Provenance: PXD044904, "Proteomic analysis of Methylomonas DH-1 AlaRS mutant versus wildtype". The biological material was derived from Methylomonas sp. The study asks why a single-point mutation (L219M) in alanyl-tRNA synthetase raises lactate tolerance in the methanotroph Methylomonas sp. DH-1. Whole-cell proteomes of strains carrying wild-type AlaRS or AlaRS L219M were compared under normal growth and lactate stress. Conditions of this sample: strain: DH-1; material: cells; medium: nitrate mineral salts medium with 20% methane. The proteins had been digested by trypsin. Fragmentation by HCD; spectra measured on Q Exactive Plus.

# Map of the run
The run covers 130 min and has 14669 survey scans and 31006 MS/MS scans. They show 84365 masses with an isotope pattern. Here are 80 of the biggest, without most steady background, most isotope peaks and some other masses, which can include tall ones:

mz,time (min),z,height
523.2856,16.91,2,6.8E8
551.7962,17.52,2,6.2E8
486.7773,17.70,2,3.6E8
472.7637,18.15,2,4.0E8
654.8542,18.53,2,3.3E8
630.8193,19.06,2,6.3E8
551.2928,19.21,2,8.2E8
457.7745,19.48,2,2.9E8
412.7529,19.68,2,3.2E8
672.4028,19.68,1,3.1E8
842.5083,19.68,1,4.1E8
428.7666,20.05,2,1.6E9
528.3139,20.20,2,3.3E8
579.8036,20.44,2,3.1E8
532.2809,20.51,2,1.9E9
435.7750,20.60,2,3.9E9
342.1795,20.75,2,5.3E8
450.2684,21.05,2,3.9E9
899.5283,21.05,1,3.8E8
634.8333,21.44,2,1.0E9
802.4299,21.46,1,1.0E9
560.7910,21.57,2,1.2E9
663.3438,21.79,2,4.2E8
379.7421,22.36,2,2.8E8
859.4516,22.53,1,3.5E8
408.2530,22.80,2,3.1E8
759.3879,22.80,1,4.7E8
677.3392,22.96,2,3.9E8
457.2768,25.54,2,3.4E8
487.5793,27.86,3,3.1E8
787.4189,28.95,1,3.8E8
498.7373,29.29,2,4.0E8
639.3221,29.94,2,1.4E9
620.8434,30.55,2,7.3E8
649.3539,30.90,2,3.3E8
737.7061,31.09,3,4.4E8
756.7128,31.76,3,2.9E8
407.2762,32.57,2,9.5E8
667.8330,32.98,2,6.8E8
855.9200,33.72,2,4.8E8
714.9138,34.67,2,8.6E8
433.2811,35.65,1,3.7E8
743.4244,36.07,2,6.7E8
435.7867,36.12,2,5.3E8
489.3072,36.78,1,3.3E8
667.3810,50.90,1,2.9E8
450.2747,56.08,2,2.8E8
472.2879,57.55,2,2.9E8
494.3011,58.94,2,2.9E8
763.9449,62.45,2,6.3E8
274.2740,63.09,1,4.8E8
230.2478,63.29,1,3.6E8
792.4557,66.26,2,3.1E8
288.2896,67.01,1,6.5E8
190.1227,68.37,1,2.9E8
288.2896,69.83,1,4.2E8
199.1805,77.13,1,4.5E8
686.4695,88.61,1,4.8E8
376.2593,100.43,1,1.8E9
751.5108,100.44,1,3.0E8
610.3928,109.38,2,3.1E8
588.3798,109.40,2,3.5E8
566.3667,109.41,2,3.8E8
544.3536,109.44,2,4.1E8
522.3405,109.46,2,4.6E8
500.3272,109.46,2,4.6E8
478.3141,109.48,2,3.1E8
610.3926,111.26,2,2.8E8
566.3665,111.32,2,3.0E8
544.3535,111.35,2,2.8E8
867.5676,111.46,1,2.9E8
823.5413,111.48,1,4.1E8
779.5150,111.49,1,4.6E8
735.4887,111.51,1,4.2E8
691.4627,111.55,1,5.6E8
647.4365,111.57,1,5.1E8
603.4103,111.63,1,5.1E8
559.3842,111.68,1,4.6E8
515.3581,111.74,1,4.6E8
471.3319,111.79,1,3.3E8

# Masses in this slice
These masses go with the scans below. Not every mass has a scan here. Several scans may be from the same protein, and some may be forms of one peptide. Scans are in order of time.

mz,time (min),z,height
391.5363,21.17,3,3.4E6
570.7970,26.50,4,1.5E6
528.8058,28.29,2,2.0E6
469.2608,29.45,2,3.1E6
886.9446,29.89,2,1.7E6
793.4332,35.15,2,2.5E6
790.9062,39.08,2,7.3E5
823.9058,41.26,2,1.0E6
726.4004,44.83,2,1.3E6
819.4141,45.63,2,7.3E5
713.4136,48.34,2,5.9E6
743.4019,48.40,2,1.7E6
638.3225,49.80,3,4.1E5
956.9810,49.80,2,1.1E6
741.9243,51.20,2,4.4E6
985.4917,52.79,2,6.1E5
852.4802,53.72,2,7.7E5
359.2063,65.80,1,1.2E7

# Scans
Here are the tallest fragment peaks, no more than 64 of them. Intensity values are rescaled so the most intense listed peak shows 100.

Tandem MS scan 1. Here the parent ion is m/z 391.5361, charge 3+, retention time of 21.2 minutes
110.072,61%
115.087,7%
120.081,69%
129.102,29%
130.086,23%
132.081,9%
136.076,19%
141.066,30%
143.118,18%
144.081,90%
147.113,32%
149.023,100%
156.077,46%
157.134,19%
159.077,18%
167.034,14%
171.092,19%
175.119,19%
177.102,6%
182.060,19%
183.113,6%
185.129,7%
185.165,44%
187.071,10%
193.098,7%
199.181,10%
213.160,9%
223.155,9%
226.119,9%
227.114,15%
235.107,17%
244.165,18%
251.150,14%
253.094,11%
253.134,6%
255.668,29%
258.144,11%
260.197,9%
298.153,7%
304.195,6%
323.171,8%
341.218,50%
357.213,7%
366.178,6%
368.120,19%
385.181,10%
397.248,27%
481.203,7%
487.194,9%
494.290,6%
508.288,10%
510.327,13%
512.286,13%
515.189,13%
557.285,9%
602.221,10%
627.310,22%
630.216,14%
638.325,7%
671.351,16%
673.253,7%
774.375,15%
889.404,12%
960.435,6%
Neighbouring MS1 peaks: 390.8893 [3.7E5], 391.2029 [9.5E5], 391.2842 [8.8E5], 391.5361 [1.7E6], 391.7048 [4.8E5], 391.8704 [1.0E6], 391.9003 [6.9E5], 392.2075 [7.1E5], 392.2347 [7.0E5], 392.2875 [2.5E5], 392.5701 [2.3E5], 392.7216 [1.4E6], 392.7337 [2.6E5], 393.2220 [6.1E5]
First choice: VLADFDDHIK
Confidence: 99%
Source protein: endopeptidase La (A1356_11415, A0A291IDL0, Methylomonas koyamae)
Peak annotations: 147.11 y(1); 260.20 y(2); 512.29 y(4); 627.31 y(5); 774.38 y(6); 889.40 y(7); 960.44 y(8); 213.16 b(2); 129.10 y(1)-H2O; 130.09 y(1)-NH3; 185.17 a(2); 366.18 internal DHI; 368.12 internal DDH; 481.20 internal DDHI; 515.19 internal FDDH; 110.07 imm. H; 120.08 imm. F

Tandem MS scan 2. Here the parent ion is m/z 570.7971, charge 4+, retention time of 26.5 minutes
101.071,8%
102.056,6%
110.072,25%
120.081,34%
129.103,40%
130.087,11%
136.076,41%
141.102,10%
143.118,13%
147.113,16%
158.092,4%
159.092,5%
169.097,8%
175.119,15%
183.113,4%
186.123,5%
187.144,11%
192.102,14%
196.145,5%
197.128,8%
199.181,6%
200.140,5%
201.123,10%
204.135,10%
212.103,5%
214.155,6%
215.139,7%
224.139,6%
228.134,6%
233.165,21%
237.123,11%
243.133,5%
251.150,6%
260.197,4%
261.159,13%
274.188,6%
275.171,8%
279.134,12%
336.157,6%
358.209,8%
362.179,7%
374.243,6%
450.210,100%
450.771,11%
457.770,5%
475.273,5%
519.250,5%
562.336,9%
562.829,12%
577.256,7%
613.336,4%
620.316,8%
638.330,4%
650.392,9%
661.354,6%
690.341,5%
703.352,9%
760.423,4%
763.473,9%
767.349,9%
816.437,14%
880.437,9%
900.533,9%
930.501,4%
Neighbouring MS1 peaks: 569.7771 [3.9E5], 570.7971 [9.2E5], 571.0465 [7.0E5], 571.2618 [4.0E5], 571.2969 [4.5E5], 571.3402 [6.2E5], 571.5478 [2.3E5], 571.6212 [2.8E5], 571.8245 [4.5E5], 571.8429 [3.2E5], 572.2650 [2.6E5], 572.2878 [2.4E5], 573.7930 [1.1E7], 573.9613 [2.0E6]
First choice: YTINPAISHGISHEVGSIEAGK
Confidence: 60%
Alternative assignments: other - 40%
Source protein: Urease subunit alpha (ureC, A0A177LSA0, Methylomonas methanica), if the peptide is right
Peak annotations: 147.11 y(1); 204.14 y(2); 275.17 y(3); 661.35 y(7); 760.42 y(8); 129.10 y(1)-H2O; 130.09 y(1)-NH3; 186.12 y(2)-H2O; 519.25 b(10)-NH3^2+; 237.12 a(2); 102.06 imm. E; 110.07 imm. H; 136.08 imm. Y

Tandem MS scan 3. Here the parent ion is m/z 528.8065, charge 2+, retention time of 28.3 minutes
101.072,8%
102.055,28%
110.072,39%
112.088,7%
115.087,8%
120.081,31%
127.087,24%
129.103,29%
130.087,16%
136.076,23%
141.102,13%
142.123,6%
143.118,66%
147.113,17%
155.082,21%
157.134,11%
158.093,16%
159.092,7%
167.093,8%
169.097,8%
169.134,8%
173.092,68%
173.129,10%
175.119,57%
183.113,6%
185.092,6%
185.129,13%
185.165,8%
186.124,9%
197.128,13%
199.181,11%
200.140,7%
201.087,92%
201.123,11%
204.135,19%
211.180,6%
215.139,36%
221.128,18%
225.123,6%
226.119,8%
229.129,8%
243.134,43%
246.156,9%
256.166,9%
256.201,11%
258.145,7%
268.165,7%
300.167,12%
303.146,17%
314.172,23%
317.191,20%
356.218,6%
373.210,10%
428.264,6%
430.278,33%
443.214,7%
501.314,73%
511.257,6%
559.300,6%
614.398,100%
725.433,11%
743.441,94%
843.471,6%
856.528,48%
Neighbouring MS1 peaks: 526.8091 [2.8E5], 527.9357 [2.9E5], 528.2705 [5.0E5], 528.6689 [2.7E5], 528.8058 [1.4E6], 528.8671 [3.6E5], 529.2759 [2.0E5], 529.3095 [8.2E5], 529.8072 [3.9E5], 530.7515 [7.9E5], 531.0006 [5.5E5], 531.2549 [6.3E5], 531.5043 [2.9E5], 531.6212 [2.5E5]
First choice: AEIELALAAR
Confidence: 99%
Source protein: endopeptidase La (A1356_11415, A0A291IDL0, Methylomonas koyamae)
Peak annotations: 175.12 y(1); 246.16 y(2); 317.19 y(3); 430.28 y(4); 501.31 y(5); 614.40 y(6); 743.44 y(7); 856.53 y(8); 201.09 b(2); 314.17 b(3); 443.21 b(4); 158.09 y(1)-NH3; 229.13 y(2)-NH3; 300.17 y(3)-NH3; 725.43 y(7)-H2O; 173.09 a(2); 157.13 internal LA-CO; 185.13 internal LA; 215.14 internal EI-CO; 225.12 internal EI-H2O; 243.13 internal EI; 256.17 internal ALA; 356.22 internal IEL; 102.06 imm. E; 112.09 imm. R-NH3

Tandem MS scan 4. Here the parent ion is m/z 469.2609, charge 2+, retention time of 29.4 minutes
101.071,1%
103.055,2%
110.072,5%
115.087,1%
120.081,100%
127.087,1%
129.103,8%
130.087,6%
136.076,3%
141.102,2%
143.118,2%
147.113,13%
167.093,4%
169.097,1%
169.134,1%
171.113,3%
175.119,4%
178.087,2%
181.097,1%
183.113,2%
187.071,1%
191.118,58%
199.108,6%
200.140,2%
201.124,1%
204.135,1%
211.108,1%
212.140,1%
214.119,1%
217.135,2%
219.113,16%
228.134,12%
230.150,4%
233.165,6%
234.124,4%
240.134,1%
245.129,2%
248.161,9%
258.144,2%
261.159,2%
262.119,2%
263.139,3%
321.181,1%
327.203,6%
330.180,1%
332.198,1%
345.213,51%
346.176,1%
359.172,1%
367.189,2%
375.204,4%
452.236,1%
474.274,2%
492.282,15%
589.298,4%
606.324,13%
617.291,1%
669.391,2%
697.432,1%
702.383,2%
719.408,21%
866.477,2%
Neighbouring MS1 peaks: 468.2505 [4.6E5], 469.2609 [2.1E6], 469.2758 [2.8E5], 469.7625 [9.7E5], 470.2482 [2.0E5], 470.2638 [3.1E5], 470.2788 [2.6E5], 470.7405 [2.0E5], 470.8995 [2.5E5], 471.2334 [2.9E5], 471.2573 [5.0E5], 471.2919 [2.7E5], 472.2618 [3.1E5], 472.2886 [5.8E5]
First choice: AFLNFPTK
Confidence: 99%
Source protein: VPLPA-CTERM-specific exosortase XrtD (A1507_07575, A0A177NQD6, Methylomonas koyamae)
Peak annotations: 147.11 y(1); 248.16 y(2); 345.21 y(3); 492.28 y(4); 606.32 y(5); 719.41 y(6); 866.48 y(7); 219.11 b(2); 332.20 b(3); 129.10 y(1)-H2O; 130.09 y(1)-NH3; 230.15 y(2)-H2O; 327.20 y(3)-H2O; 474.27 y(4)-H2O; 589.30 y(5)-NH3; 702.38 y(6)-NH3; 191.12 a(2); 171.11 internal PT-CO; 181.10 internal PT-H2O; 199.11 internal PT; 200.14 internal LN-CO; 217.14 internal FP-CO; 228.13 internal LN; 233.17 internal FL-CO; 234.12 internal NF-CO; 245.13 internal FP; 261.16 internal FL; 262.12 internal NF; 346.18 internal FPT; 359.17 internal NFP; 375.20 internal FLN; 120.08 imm. F

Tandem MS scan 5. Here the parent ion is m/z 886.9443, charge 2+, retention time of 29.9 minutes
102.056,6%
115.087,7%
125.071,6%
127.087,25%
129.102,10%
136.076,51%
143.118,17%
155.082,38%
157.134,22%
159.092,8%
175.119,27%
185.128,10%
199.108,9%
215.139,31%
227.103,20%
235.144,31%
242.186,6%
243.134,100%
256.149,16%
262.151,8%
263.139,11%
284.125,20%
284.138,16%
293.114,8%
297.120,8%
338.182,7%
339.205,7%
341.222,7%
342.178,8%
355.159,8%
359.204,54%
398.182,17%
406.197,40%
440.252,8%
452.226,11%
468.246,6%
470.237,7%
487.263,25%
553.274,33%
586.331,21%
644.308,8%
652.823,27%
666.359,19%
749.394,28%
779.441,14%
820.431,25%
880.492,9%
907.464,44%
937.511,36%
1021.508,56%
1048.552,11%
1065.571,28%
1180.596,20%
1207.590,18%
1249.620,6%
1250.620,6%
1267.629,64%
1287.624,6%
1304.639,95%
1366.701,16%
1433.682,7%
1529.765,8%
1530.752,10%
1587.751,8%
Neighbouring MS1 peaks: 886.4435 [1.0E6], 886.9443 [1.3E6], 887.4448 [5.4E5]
First choice: IEYVSDQGTLITNYR selected as M+1
Confidence: 99%
Source protein: endopeptidase La (A1356_11415, A0A291IDL0, Methylomonas koyamae)
Peak annotations: 175.12 y(1); 338.18 y(2); 452.23 y(3); 553.27 y(4); 666.36 y(5); 779.44 y(6); 880.49 y(7); 937.51 y(8); 1065.57 y(9); 1180.60 y(10); 1267.63 y(11); 1366.70 y(12); 1529.77 y(13); 243.13 b(2); 406.20 b(3); 1048.55 y(9)-NH3; 1249.62 y(11)-H2O; 215.14 a(2); 235.14 internal YV-CO; 263.14 internal YV; 293.11 internal EY; 102.06 imm. E; 136.08 imm. Y; 1250.62 y(11)-H2O isotope

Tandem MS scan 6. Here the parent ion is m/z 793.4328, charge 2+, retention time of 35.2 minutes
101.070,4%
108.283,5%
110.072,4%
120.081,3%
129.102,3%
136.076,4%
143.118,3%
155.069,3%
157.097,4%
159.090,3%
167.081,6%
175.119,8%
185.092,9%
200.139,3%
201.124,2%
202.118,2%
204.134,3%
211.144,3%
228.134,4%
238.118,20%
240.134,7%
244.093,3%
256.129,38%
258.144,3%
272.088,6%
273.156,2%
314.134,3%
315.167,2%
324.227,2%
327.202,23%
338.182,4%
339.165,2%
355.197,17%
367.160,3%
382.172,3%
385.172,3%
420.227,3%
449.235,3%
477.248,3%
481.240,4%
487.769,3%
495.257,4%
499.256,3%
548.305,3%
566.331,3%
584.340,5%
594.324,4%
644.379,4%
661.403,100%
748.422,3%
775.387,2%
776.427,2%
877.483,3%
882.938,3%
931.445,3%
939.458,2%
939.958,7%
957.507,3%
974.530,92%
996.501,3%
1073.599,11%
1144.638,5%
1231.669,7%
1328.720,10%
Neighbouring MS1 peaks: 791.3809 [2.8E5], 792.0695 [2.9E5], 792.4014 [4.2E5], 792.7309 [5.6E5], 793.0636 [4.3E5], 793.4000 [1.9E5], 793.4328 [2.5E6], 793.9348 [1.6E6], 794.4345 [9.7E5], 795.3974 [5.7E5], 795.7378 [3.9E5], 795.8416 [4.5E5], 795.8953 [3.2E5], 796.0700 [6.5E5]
First choice: GSLPSAVPTDPLIYR
Confidence: 99%
Source protein: Cyanate hydratase (cynS, A0ABY2CPA5, Methylomonas methanica)
Peak annotations: 175.12 y(1); 338.18 y(2); 661.40 y(5); 776.43 y(6); 877.48 y(7); 974.53 y(8); 487.77 y(8)^2+; 1073.60 y(9); 1144.64 y(10); 1231.67 y(11); 1328.72 y(12); 258.14 b(3); 355.20 b(4); 644.38 y(5)-NH3; 957.51 y(8)-NH3; 240.13 b(3)-H2O; 495.26 b(6)-H2O; 594.32 b(7)-H2O; 327.20 a(4); 157.10 internal PS-CO; 167.08 internal PS-H2O; 185.09 internal PS; 201.12 internal SL; 211.14 internal LP; 238.12 internal PSA-H2O; 256.13 internal PSA; 314.13 internal PTD; 324.23 internal PLI; 136.08 imm. Y

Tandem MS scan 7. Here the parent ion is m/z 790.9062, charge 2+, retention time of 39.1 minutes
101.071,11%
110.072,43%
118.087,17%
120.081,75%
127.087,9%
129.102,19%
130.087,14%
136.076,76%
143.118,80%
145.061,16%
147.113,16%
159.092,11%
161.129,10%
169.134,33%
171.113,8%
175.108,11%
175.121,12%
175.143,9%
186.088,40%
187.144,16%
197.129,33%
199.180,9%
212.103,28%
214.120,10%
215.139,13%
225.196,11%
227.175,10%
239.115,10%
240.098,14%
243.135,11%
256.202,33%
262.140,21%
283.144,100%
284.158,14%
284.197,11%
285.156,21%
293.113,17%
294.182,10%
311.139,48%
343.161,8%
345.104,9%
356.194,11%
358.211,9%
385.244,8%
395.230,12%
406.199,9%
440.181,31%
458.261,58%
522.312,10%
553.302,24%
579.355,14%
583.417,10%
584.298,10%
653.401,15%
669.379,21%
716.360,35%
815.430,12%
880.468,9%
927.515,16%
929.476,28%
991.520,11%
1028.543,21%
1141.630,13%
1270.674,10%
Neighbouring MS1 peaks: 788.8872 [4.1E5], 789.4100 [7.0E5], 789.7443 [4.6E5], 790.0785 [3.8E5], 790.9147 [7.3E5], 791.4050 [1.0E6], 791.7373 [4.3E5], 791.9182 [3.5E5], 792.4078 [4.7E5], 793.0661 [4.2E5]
First choice: FYELVNVYGTTFK
Confidence: 99%
Source protein: Cyanate hydratase (cynS, A0ABY2CPA5, Methylomonas methanica)
Peak annotations: 147.11 y(1); 294.18 y(2); 395.23 y(3); 553.30 y(5); 716.36 y(6); 815.43 y(7); 929.48 y(8); 1028.54 y(9); 1141.63 y(10); 1270.67 y(11); 311.14 b(2); 440.18 b(3); 129.10 y(1)-H2O; 130.09 y(1)-NH3; 283.14 a(2); 406.20 internal YEL; 120.08 imm. F; 136.08 imm. Y

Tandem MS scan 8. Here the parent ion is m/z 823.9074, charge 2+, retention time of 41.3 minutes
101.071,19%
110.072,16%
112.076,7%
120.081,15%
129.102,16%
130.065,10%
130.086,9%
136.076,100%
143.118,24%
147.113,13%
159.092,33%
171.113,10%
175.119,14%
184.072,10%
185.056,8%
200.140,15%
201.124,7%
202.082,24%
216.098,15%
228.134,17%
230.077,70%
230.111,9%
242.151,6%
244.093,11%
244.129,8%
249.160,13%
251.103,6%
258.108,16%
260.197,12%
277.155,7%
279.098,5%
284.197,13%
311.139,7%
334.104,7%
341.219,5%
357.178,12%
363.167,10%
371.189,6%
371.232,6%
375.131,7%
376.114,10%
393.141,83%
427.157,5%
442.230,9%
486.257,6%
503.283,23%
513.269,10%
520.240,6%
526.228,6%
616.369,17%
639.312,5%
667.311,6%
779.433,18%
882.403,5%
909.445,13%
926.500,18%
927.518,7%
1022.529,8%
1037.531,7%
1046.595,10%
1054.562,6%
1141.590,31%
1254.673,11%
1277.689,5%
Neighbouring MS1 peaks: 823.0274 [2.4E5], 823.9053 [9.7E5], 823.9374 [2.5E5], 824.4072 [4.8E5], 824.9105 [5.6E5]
First choice: NDYLSQFYLNELK
Confidence: 99%
Source protein: VPLPA-CTERM-specific exosortase XrtD (A1507_07575, A0A177NQD6, Methylomonas koyamae)
Peak annotations: 147.11 y(1); 260.20 y(2); 503.28 y(4); 616.37 y(5); 779.43 y(6); 926.50 y(7); 1054.56 y(8); 1141.59 y(9); 1254.67 y(10); 230.08 b(2); 393.14 b(3); 129.10 y(1)-H2O; 130.09 y(1)-NH3; 371.23 y(3)-H2O; 486.26 y(4)-NH3; 1037.53 y(8)-NH3; 375.13 b(3)-H2O; 376.11 b(3)-NH3; 202.08 a(2); 200.14 internal LN-CO; 201.12 internal LS; 216.10 internal SQ; 228.13 internal LN; 244.09 internal NE; 249.16 internal YL-CO; 251.10 internal DY-CO; 277.16 internal YL; 279.10 internal DY; 311.14 internal FY; 357.18 internal LNE; 363.17 internal SQF; 520.24 internal YLNE; 526.23 internal SQFY; 101.07 imm. Q; 120.08 imm. F; 136.08 imm. Y

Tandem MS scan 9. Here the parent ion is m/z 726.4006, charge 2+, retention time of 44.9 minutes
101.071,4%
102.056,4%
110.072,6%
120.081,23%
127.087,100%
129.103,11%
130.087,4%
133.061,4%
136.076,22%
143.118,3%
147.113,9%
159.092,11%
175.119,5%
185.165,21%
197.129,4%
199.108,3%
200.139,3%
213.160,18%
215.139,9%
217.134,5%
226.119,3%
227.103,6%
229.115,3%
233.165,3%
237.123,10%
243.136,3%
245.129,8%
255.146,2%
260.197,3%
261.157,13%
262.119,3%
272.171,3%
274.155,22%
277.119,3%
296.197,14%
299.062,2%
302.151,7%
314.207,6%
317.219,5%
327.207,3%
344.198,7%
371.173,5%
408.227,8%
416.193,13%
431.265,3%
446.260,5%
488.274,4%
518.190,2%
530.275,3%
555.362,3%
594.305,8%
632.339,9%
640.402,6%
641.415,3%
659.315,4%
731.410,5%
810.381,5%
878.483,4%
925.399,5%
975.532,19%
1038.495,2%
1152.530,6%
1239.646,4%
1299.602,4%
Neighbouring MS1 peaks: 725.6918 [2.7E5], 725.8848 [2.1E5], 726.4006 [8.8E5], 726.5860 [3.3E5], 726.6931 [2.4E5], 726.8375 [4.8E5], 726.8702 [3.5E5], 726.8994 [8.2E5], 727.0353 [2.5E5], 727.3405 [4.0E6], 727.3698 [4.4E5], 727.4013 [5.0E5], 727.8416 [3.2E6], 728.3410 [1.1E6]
First choice: VLTYPFVWEGLK
Confidence: 99%
Source protein: endopeptidase La (A1356_11415, A0A291IDL0, Methylomonas koyamae)
Peak annotations: 147.11 y(1); 260.20 y(2); 317.22 y(3); 446.26 y(4); 632.34 y(5); 731.41 y(6); 878.48 y(7); 975.53 y(8); 488.27 y(8)^2+; 1239.65 y(10); 213.16 b(2); 314.21 b(3); 129.10 y(1)-H2O; 130.09 y(1)-NH3; 296.20 b(3)-H2O; 185.17 a(2); 344.20 internal PFV; 530.28 internal PFVW; 659.32 internal PFVWE; 102.06 imm. E; 120.08 imm. F; 136.08 imm. Y; 159.09 imm. W

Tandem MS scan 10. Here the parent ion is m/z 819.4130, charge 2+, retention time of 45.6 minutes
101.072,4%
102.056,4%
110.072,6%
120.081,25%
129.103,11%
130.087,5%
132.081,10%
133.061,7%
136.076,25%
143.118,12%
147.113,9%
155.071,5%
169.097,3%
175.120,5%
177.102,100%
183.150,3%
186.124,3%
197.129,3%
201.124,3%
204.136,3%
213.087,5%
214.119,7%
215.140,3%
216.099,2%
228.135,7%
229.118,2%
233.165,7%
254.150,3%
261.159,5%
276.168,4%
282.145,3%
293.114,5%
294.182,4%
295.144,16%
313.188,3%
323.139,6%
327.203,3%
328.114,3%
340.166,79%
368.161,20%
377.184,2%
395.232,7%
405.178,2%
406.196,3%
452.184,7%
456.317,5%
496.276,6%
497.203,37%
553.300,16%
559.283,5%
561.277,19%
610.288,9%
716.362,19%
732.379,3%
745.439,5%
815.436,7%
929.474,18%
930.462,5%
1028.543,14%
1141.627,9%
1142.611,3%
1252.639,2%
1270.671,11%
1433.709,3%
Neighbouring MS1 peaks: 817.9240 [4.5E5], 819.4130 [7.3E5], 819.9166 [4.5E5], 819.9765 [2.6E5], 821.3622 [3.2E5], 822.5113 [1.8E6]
Against scan 7, the neutral mass is about 57.01 Da heavier. Shared peaks include that scan's y(3), y(5), y(6), y(7), y(8), y(9), y(10) and y(11). Shifted by that mass: scan 7's b(2) to 368.16, b(3) to 497.20.
First choice: [+57.0215]-FYELVNVYGTTFK
Confidence: 70%
Alternative assignments: other - 30%
Source protein: Cyanate hydratase (cynS, A0ABY2CPA5, Methylomonas methanica), if the peptide is right
Peak annotations: 147.11 y(1); 294.18 y(2); 395.23 y(3); 496.28 y(4); 553.30 y(5); 716.36 y(6); 815.44 y(7); 929.47 y(8); 1028.54 y(9); 1141.63 y(10); 1270.67 y(11); 368.16 b(2); 497.20 b(3); 610.29 b(4); 129.10 y(1)-H2O; 130.09 y(1)-NH3; 177.10 a(1); 340.17 a(2); 186.12 internal VN-CO; 214.12 internal VN; 293.11 internal YE; 313.19 internal VNV; 327.20 internal LVN; 377.18 internal NVY; 406.20 internal YEL; 102.06 imm. E; 120.08 imm. F; 136.08 imm. Y

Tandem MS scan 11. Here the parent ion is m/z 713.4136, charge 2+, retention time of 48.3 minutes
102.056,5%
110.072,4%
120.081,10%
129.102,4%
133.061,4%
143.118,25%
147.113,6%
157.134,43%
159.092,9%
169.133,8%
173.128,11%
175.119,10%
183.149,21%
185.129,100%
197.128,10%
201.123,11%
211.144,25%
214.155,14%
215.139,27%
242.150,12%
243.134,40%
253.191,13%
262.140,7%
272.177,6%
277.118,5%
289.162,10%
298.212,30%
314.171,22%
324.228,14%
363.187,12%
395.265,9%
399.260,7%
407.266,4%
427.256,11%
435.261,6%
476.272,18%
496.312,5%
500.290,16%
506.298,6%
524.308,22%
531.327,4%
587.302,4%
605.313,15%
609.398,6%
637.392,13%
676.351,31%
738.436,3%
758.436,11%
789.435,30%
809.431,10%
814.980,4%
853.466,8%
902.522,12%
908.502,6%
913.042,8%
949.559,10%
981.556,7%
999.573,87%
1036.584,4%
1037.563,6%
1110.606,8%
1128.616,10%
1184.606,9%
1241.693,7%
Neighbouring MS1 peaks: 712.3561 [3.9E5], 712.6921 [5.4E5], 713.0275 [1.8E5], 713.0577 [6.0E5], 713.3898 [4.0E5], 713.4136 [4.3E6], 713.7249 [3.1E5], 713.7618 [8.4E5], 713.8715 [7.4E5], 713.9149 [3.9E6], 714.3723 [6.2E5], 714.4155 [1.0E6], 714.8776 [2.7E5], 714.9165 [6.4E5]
First choice: LALEPLLAELTDK
Confidence: 99%
Source protein: endopeptidase La (A1356_11415, A0A291IDL0, Methylomonas koyamae)
Peak annotations: 147.11 y(1); 262.14 y(2); 363.19 y(3); 476.27 y(4); 605.31 y(5); 676.35 y(6); 789.44 y(7); 902.52 y(8); 999.57 y(9); 500.29 y(9)^2+; 1128.62 y(10); 1241.69 y(11); 185.13 b(2); 298.21 b(3); 427.26 b(4); 524.31 b(5); 637.39 b(6); 129.10 y(1)-H2O; 587.30 y(5)-H2O; 981.56 y(9)-H2O; 1110.61 y(10)-H2O; 506.30 b(5)-H2O; 157.13 a(2); 399.26 a(4); 496.31 a(5); 609.40 a(6); 183.15 internal PL-CO; 197.13 internal LT-H2O; 211.14 internal PL; 215.14 internal LT; 243.13 internal LE; 314.17 internal ALE; 324.23 internal PLL; 395.27 internal PLLA; 102.06 imm. E

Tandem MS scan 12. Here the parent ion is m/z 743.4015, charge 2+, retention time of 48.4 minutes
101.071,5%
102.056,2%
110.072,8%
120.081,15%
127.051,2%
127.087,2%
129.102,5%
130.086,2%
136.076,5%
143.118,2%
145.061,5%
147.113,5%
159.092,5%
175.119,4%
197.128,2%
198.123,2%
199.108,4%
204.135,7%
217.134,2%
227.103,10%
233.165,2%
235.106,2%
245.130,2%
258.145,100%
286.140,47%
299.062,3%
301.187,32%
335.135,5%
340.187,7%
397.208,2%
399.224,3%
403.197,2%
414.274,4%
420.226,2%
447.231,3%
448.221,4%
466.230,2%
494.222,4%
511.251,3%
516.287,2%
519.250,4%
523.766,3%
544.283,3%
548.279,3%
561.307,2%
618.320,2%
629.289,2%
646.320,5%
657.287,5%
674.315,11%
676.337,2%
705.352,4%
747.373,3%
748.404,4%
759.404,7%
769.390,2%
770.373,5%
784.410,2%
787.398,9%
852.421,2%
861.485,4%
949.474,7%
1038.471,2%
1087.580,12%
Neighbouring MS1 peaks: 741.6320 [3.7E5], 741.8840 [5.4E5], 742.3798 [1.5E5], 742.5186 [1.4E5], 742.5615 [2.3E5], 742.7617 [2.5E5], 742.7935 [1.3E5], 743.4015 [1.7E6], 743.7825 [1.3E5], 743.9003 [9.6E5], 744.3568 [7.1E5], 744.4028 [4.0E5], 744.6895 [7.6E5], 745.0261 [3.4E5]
First choice: [+57.0215]-DLLPELGNYLPGK
Confidence: 65%
Alternative assignments: D[+57.0215]LLPELGNYLPGK - 5%; other - 30%
Source protein: VPLPA-CTERM-specific exosortase XrtD (A1507_07575, A0A177NQD6, Methylomonas koyamae), if the peptide is right
Peak annotations for the leading candidate: 147.11 y(1); 204.14 y(2); 301.19 y(3); 414.27 y(4); 748.40 y(7); 861.49 y(8); 1087.58 y(10); 286.14 b(2); 399.22 b(3); 129.10 y(1)-H2O; 130.09 y(1)-NH3; 145.06 a(1); 258.15 a(2); 199.11 internal PE-CO; 227.10 internal PE; 335.14 internal GNY; 340.19 internal LPE; 397.21 internal PELG; 448.22 internal LGNY; 511.25 internal PELGN; 674.32 internal PELGNY; 102.06 imm. E; 136.08 imm. Y

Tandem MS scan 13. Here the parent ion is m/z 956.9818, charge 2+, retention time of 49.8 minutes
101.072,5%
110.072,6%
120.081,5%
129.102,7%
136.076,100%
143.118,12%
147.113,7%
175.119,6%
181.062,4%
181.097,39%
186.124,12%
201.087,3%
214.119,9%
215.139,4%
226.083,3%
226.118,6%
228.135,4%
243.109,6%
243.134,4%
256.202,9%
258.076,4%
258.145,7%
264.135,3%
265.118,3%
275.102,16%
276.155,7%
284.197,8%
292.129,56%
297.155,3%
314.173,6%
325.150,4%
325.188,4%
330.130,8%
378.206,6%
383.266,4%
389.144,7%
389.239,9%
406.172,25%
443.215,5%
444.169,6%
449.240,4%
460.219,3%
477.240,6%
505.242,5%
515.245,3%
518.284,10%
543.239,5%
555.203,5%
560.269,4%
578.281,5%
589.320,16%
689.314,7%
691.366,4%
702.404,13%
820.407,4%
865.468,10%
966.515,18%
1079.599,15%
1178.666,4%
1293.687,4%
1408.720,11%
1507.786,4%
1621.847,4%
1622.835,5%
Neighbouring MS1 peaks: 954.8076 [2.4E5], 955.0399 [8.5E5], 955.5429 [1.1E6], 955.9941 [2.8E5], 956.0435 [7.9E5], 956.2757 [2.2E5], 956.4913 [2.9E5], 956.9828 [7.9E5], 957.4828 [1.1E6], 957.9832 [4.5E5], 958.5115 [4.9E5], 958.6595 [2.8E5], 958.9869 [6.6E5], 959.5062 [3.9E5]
First choice: YQNVDDVITYLAEIEK
Confidence: 99%
Source protein: endopeptidase La (A1356_11415, A0A291IDL0, Methylomonas koyamae)
Peak annotations: 147.11 y(1); 276.16 y(2); 389.24 y(3); 518.28 y(4); 589.32 y(5); 702.40 y(6); 865.47 y(7); 966.52 y(8); 1079.60 y(9); 1178.67 y(10); 1293.69 y(11); 1408.72 y(12); 1507.79 y(13); 1621.85 y(14); 292.13 b(2); 406.17 b(3); 505.24 b(4); 129.10 y(1)-H2O; 258.15 y(2)-H2O; 275.10 b(2)-NH3; 389.14 b(3)-NH3; 264.14 a(2); 186.12 internal NV-CO; 201.09 internal AE; 214.12 internal NV; 215.14 internal IT; 243.11 internal QN; 243.13 internal EI; 265.12 internal TY; 314.17 internal LAE; 330.13 internal VDD; 378.21 internal ITY; 443.22 internal DDVI; 444.17 internal NVDD; 449.24 internal TYLA; 101.07 imm. Q; 136.08 imm. Y

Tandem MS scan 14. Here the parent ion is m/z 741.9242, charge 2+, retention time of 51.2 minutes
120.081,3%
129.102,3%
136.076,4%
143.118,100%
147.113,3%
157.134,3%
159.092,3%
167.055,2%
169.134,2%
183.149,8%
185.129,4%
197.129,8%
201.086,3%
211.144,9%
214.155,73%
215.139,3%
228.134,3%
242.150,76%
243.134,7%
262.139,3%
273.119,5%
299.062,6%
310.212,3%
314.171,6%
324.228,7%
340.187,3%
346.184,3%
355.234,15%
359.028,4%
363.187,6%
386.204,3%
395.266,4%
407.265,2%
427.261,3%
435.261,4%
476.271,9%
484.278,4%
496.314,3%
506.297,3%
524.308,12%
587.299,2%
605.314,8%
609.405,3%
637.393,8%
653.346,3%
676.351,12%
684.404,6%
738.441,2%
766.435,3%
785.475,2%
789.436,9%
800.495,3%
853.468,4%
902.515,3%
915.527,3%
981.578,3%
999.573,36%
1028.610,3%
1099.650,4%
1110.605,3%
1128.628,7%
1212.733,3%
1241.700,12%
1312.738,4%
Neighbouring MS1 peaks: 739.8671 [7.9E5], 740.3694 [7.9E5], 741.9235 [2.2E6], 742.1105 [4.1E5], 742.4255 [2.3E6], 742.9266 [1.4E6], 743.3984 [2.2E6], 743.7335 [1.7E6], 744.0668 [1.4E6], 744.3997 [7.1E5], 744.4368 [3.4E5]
Compared with scan 11, this peptide measures about 57.02 Da heavier. The peaks in common include scan 11's y(3), y(4), y(5), y(6), y(7), y(8), y(9) and y(11). Moved by the same mass: scan 11's b(2) to 242.15, b(3) to 355.23, b(4) to 484.28.
First choice: [+57.0215]-LALEPLLAELTDK
Confidence: 85%
Alternative assignments: other - 15%
Source protein: endopeptidase La (A1356_11415, A0A291IDL0, Methylomonas koyamae)
Peak annotations: 147.11 y(1); 262.14 y(2); 363.19 y(3); 476.27 y(4); 605.31 y(5); 676.35 y(6); 789.44 y(7); 902.52 y(8); 999.57 y(9); 1241.70 y(11); 1312.74 y(12); 242.15 b(2); 355.23 b(3); 484.28 b(4); 129.10 y(1)-H2O; 587.30 y(5)-H2O; 1110.61 y(10)-H2O; 143.12 a(1); 214.16 a(2); 157.13 internal AL-CO; 183.15 internal PL-CO; 185.13 internal AL; 197.13 internal LT-H2O; 201.09 internal AE; 211.14 internal PL; 215.14 internal LT; 243.13 internal LE; 314.17 internal ALE; 324.23 internal PLL; 340.19 internal LEP; 395.27 internal PLLA; 524.31 internal PLLAE; 637.39 internal PLLAEL

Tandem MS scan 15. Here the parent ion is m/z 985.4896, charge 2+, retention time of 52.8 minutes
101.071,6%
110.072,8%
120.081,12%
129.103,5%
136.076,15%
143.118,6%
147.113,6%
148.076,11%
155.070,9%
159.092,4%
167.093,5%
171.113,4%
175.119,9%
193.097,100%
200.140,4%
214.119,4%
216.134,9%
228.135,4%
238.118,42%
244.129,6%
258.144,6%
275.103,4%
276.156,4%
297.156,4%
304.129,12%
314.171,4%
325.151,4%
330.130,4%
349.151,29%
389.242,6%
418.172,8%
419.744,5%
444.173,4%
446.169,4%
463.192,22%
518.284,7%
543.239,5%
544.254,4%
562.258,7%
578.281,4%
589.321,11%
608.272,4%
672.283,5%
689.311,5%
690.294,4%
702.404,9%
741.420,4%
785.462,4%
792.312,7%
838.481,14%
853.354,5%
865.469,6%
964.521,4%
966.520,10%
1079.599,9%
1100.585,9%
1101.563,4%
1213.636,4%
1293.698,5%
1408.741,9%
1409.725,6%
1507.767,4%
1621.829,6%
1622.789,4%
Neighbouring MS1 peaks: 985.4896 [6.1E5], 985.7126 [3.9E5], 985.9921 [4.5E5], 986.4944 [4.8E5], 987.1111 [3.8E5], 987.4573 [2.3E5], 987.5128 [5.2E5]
Compared with scan 13, the neutral mass is about 57.02 Da heavier. Recurring here: scan 13's y(6), y(7), y(8), y(9), y(11), y(12), y(13) and y(14). Shifted by that mass: scan 13's b(2) to 349.15, b(3) to 463.19, b(4) to 562.26.
First choice: [+57.0215]-YQNVDDVITYLAEIEK
Confidence: 70%
Alternative assignments: other - 30%
Source protein: endopeptidase La (A1356_11415, A0A291IDL0, Methylomonas koyamae), if the peptide is right
Peak annotations: 147.11 y(1); 276.16 y(2); 389.24 y(3); 518.28 y(4); 589.32 y(5); 702.40 y(6); 865.47 y(7); 966.52 y(8); 1079.60 y(9); 1293.70 y(11); 1408.74 y(12); 1507.77 y(13); 1621.83 y(14); 349.15 b(2); 463.19 b(3); 562.26 b(4); 792.31 b(6); 129.10 y(1)-H2O; 258.14 y(2)-H2O; 446.17 b(3)-NH3; 544.25 b(4)-H2O; 193.10 a(1); 214.12 internal NV; 314.17 internal LAE; 330.13 internal VDD; 444.17 internal NVDD; 101.07 imm. Q; 136.08 imm. Y

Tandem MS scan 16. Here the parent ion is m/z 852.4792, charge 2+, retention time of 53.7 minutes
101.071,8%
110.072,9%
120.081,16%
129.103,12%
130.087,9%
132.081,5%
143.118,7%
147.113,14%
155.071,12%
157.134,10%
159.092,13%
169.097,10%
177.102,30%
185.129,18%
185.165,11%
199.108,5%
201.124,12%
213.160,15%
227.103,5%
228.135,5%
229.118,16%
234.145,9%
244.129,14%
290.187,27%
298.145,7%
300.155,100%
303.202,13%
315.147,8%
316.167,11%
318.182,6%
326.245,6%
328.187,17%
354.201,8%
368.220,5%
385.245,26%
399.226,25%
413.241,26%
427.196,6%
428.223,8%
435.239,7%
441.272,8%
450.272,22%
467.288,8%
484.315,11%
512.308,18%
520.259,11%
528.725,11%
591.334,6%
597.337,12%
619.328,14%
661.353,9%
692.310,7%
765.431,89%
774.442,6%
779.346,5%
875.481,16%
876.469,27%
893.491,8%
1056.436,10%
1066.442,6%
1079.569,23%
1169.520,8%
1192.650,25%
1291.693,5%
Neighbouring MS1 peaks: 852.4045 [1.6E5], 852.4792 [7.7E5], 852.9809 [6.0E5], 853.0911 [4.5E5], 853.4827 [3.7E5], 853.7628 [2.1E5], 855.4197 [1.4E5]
First choice: LADLVLWQPAFFGVK
Confidence: 99%
Source protein: Urease subunit alpha (ureC, A0A177LSA0, Methylomonas methanica)
Peak annotations: 147.11 y(1); 303.20 y(3); 450.27 y(4); 597.34 y(5); 765.43 y(7); 893.49 y(8); 1079.57 y(9); 1192.65 y(10); 185.13 b(2); 300.16 b(3); 413.24 b(4); 512.31 b(5); 129.10 y(1)-H2O; 130.09 y(1)-NH3; 876.47 y(8)-NH3; 157.13 a(2); 385.25 a(4); 484.32 a(5); 169.10 internal PA; 185.17 internal LV-CO; 201.12 internal DL-CO; 213.16 internal LV; 229.12 internal DL; 315.15 internal WQ; 316.17 internal PAF; 326.25 internal LVL; 328.19 internal DLV; 399.23 internal ADLV; 441.27 internal DLVL; 520.26 internal PAFFG; 619.33 internal PAFFGV; 101.07 imm. Q; 120.08 imm. F; 159.09 imm. W

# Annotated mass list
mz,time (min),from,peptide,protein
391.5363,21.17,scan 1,VLADFDDHIK,endopeptidase La (A0A291IDL0)
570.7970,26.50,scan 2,YTINPAISHGISHEVGSIEAGK (uncertain),"ureC, if the peptide is right"
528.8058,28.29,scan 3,AEIELALAAR,endopeptidase La (A0A291IDL0)
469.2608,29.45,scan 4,AFLNFPTK,VPLPA-CTERM-specific exosortase XrtD (A0A177NQD6)
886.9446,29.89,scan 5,IEYVSDQGTLITNYR selected as M+1,endopeptidase La (A0A291IDL0)
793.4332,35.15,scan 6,GSLPSAVPTDPLIYR,cynS
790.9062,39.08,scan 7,FYELVNVYGTTFK,cynS
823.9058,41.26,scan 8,NDYLSQFYLNELK,VPLPA-CTERM-specific exosortase XrtD (A0A177NQD6)
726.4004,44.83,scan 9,VLTYPFVWEGLK,endopeptidase La (A0A291IDL0)
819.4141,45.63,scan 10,[+57.0215]-FYELVNVYGTTFK (uncertain),"cynS, if the peptide is right"
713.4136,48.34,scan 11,LALEPLLAELTDK,endopeptidase La (A0A291IDL0)
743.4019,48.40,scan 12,[+57.0215]-DLLPELGNYLPGK (uncertain),"VPLPA-CTERM-specific exosortase XrtD (A0A177NQD6), if the peptide is right"
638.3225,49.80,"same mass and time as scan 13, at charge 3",YQNVDDVITYLAEIEK,endopeptidase La (A0A291IDL0)
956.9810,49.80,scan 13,YQNVDDVITYLAEIEK,endopeptidase La (A0A291IDL0)
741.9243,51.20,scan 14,[+57.0215]-LALEPLLAELTDK,endopeptidase La (A0A291IDL0)
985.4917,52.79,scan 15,[+57.0215]-YQNVDDVITYLAEIEK (uncertain),"endopeptidase La (A0A291IDL0), if the peptide is right"
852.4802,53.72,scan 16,LADLVLWQPAFFGVK,ureC
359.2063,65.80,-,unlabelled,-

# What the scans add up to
- Scans 1, 3, 5, 9, 11, 13 and 14: 6 peptides of endopeptidase La (A1356_11415, A0A291IDL0, Methylomonas koyamae). These scans cover residues 239-267, 331-345, 367-378, 438-447 and 523-532 of its 795 residues. Scan 15 may belong here too.
- Scans 4 and 8: 2 peptides of VPLPA-CTERM-specific exosortase XrtD (A1507_07575, A0A177NQD6, Methylomonas koyamae). These scans cover residues 341-348 and 356-368 of its 535 residues. Scan 12 may belong here too.
- Scans 6 and 7: 2 peptides of Cyanate hydratase (cynS, A0ABY2CPA5, Methylomonas methanica). These scans cover residues 74-101 of its 147 residues. Scan 10 may belong here too.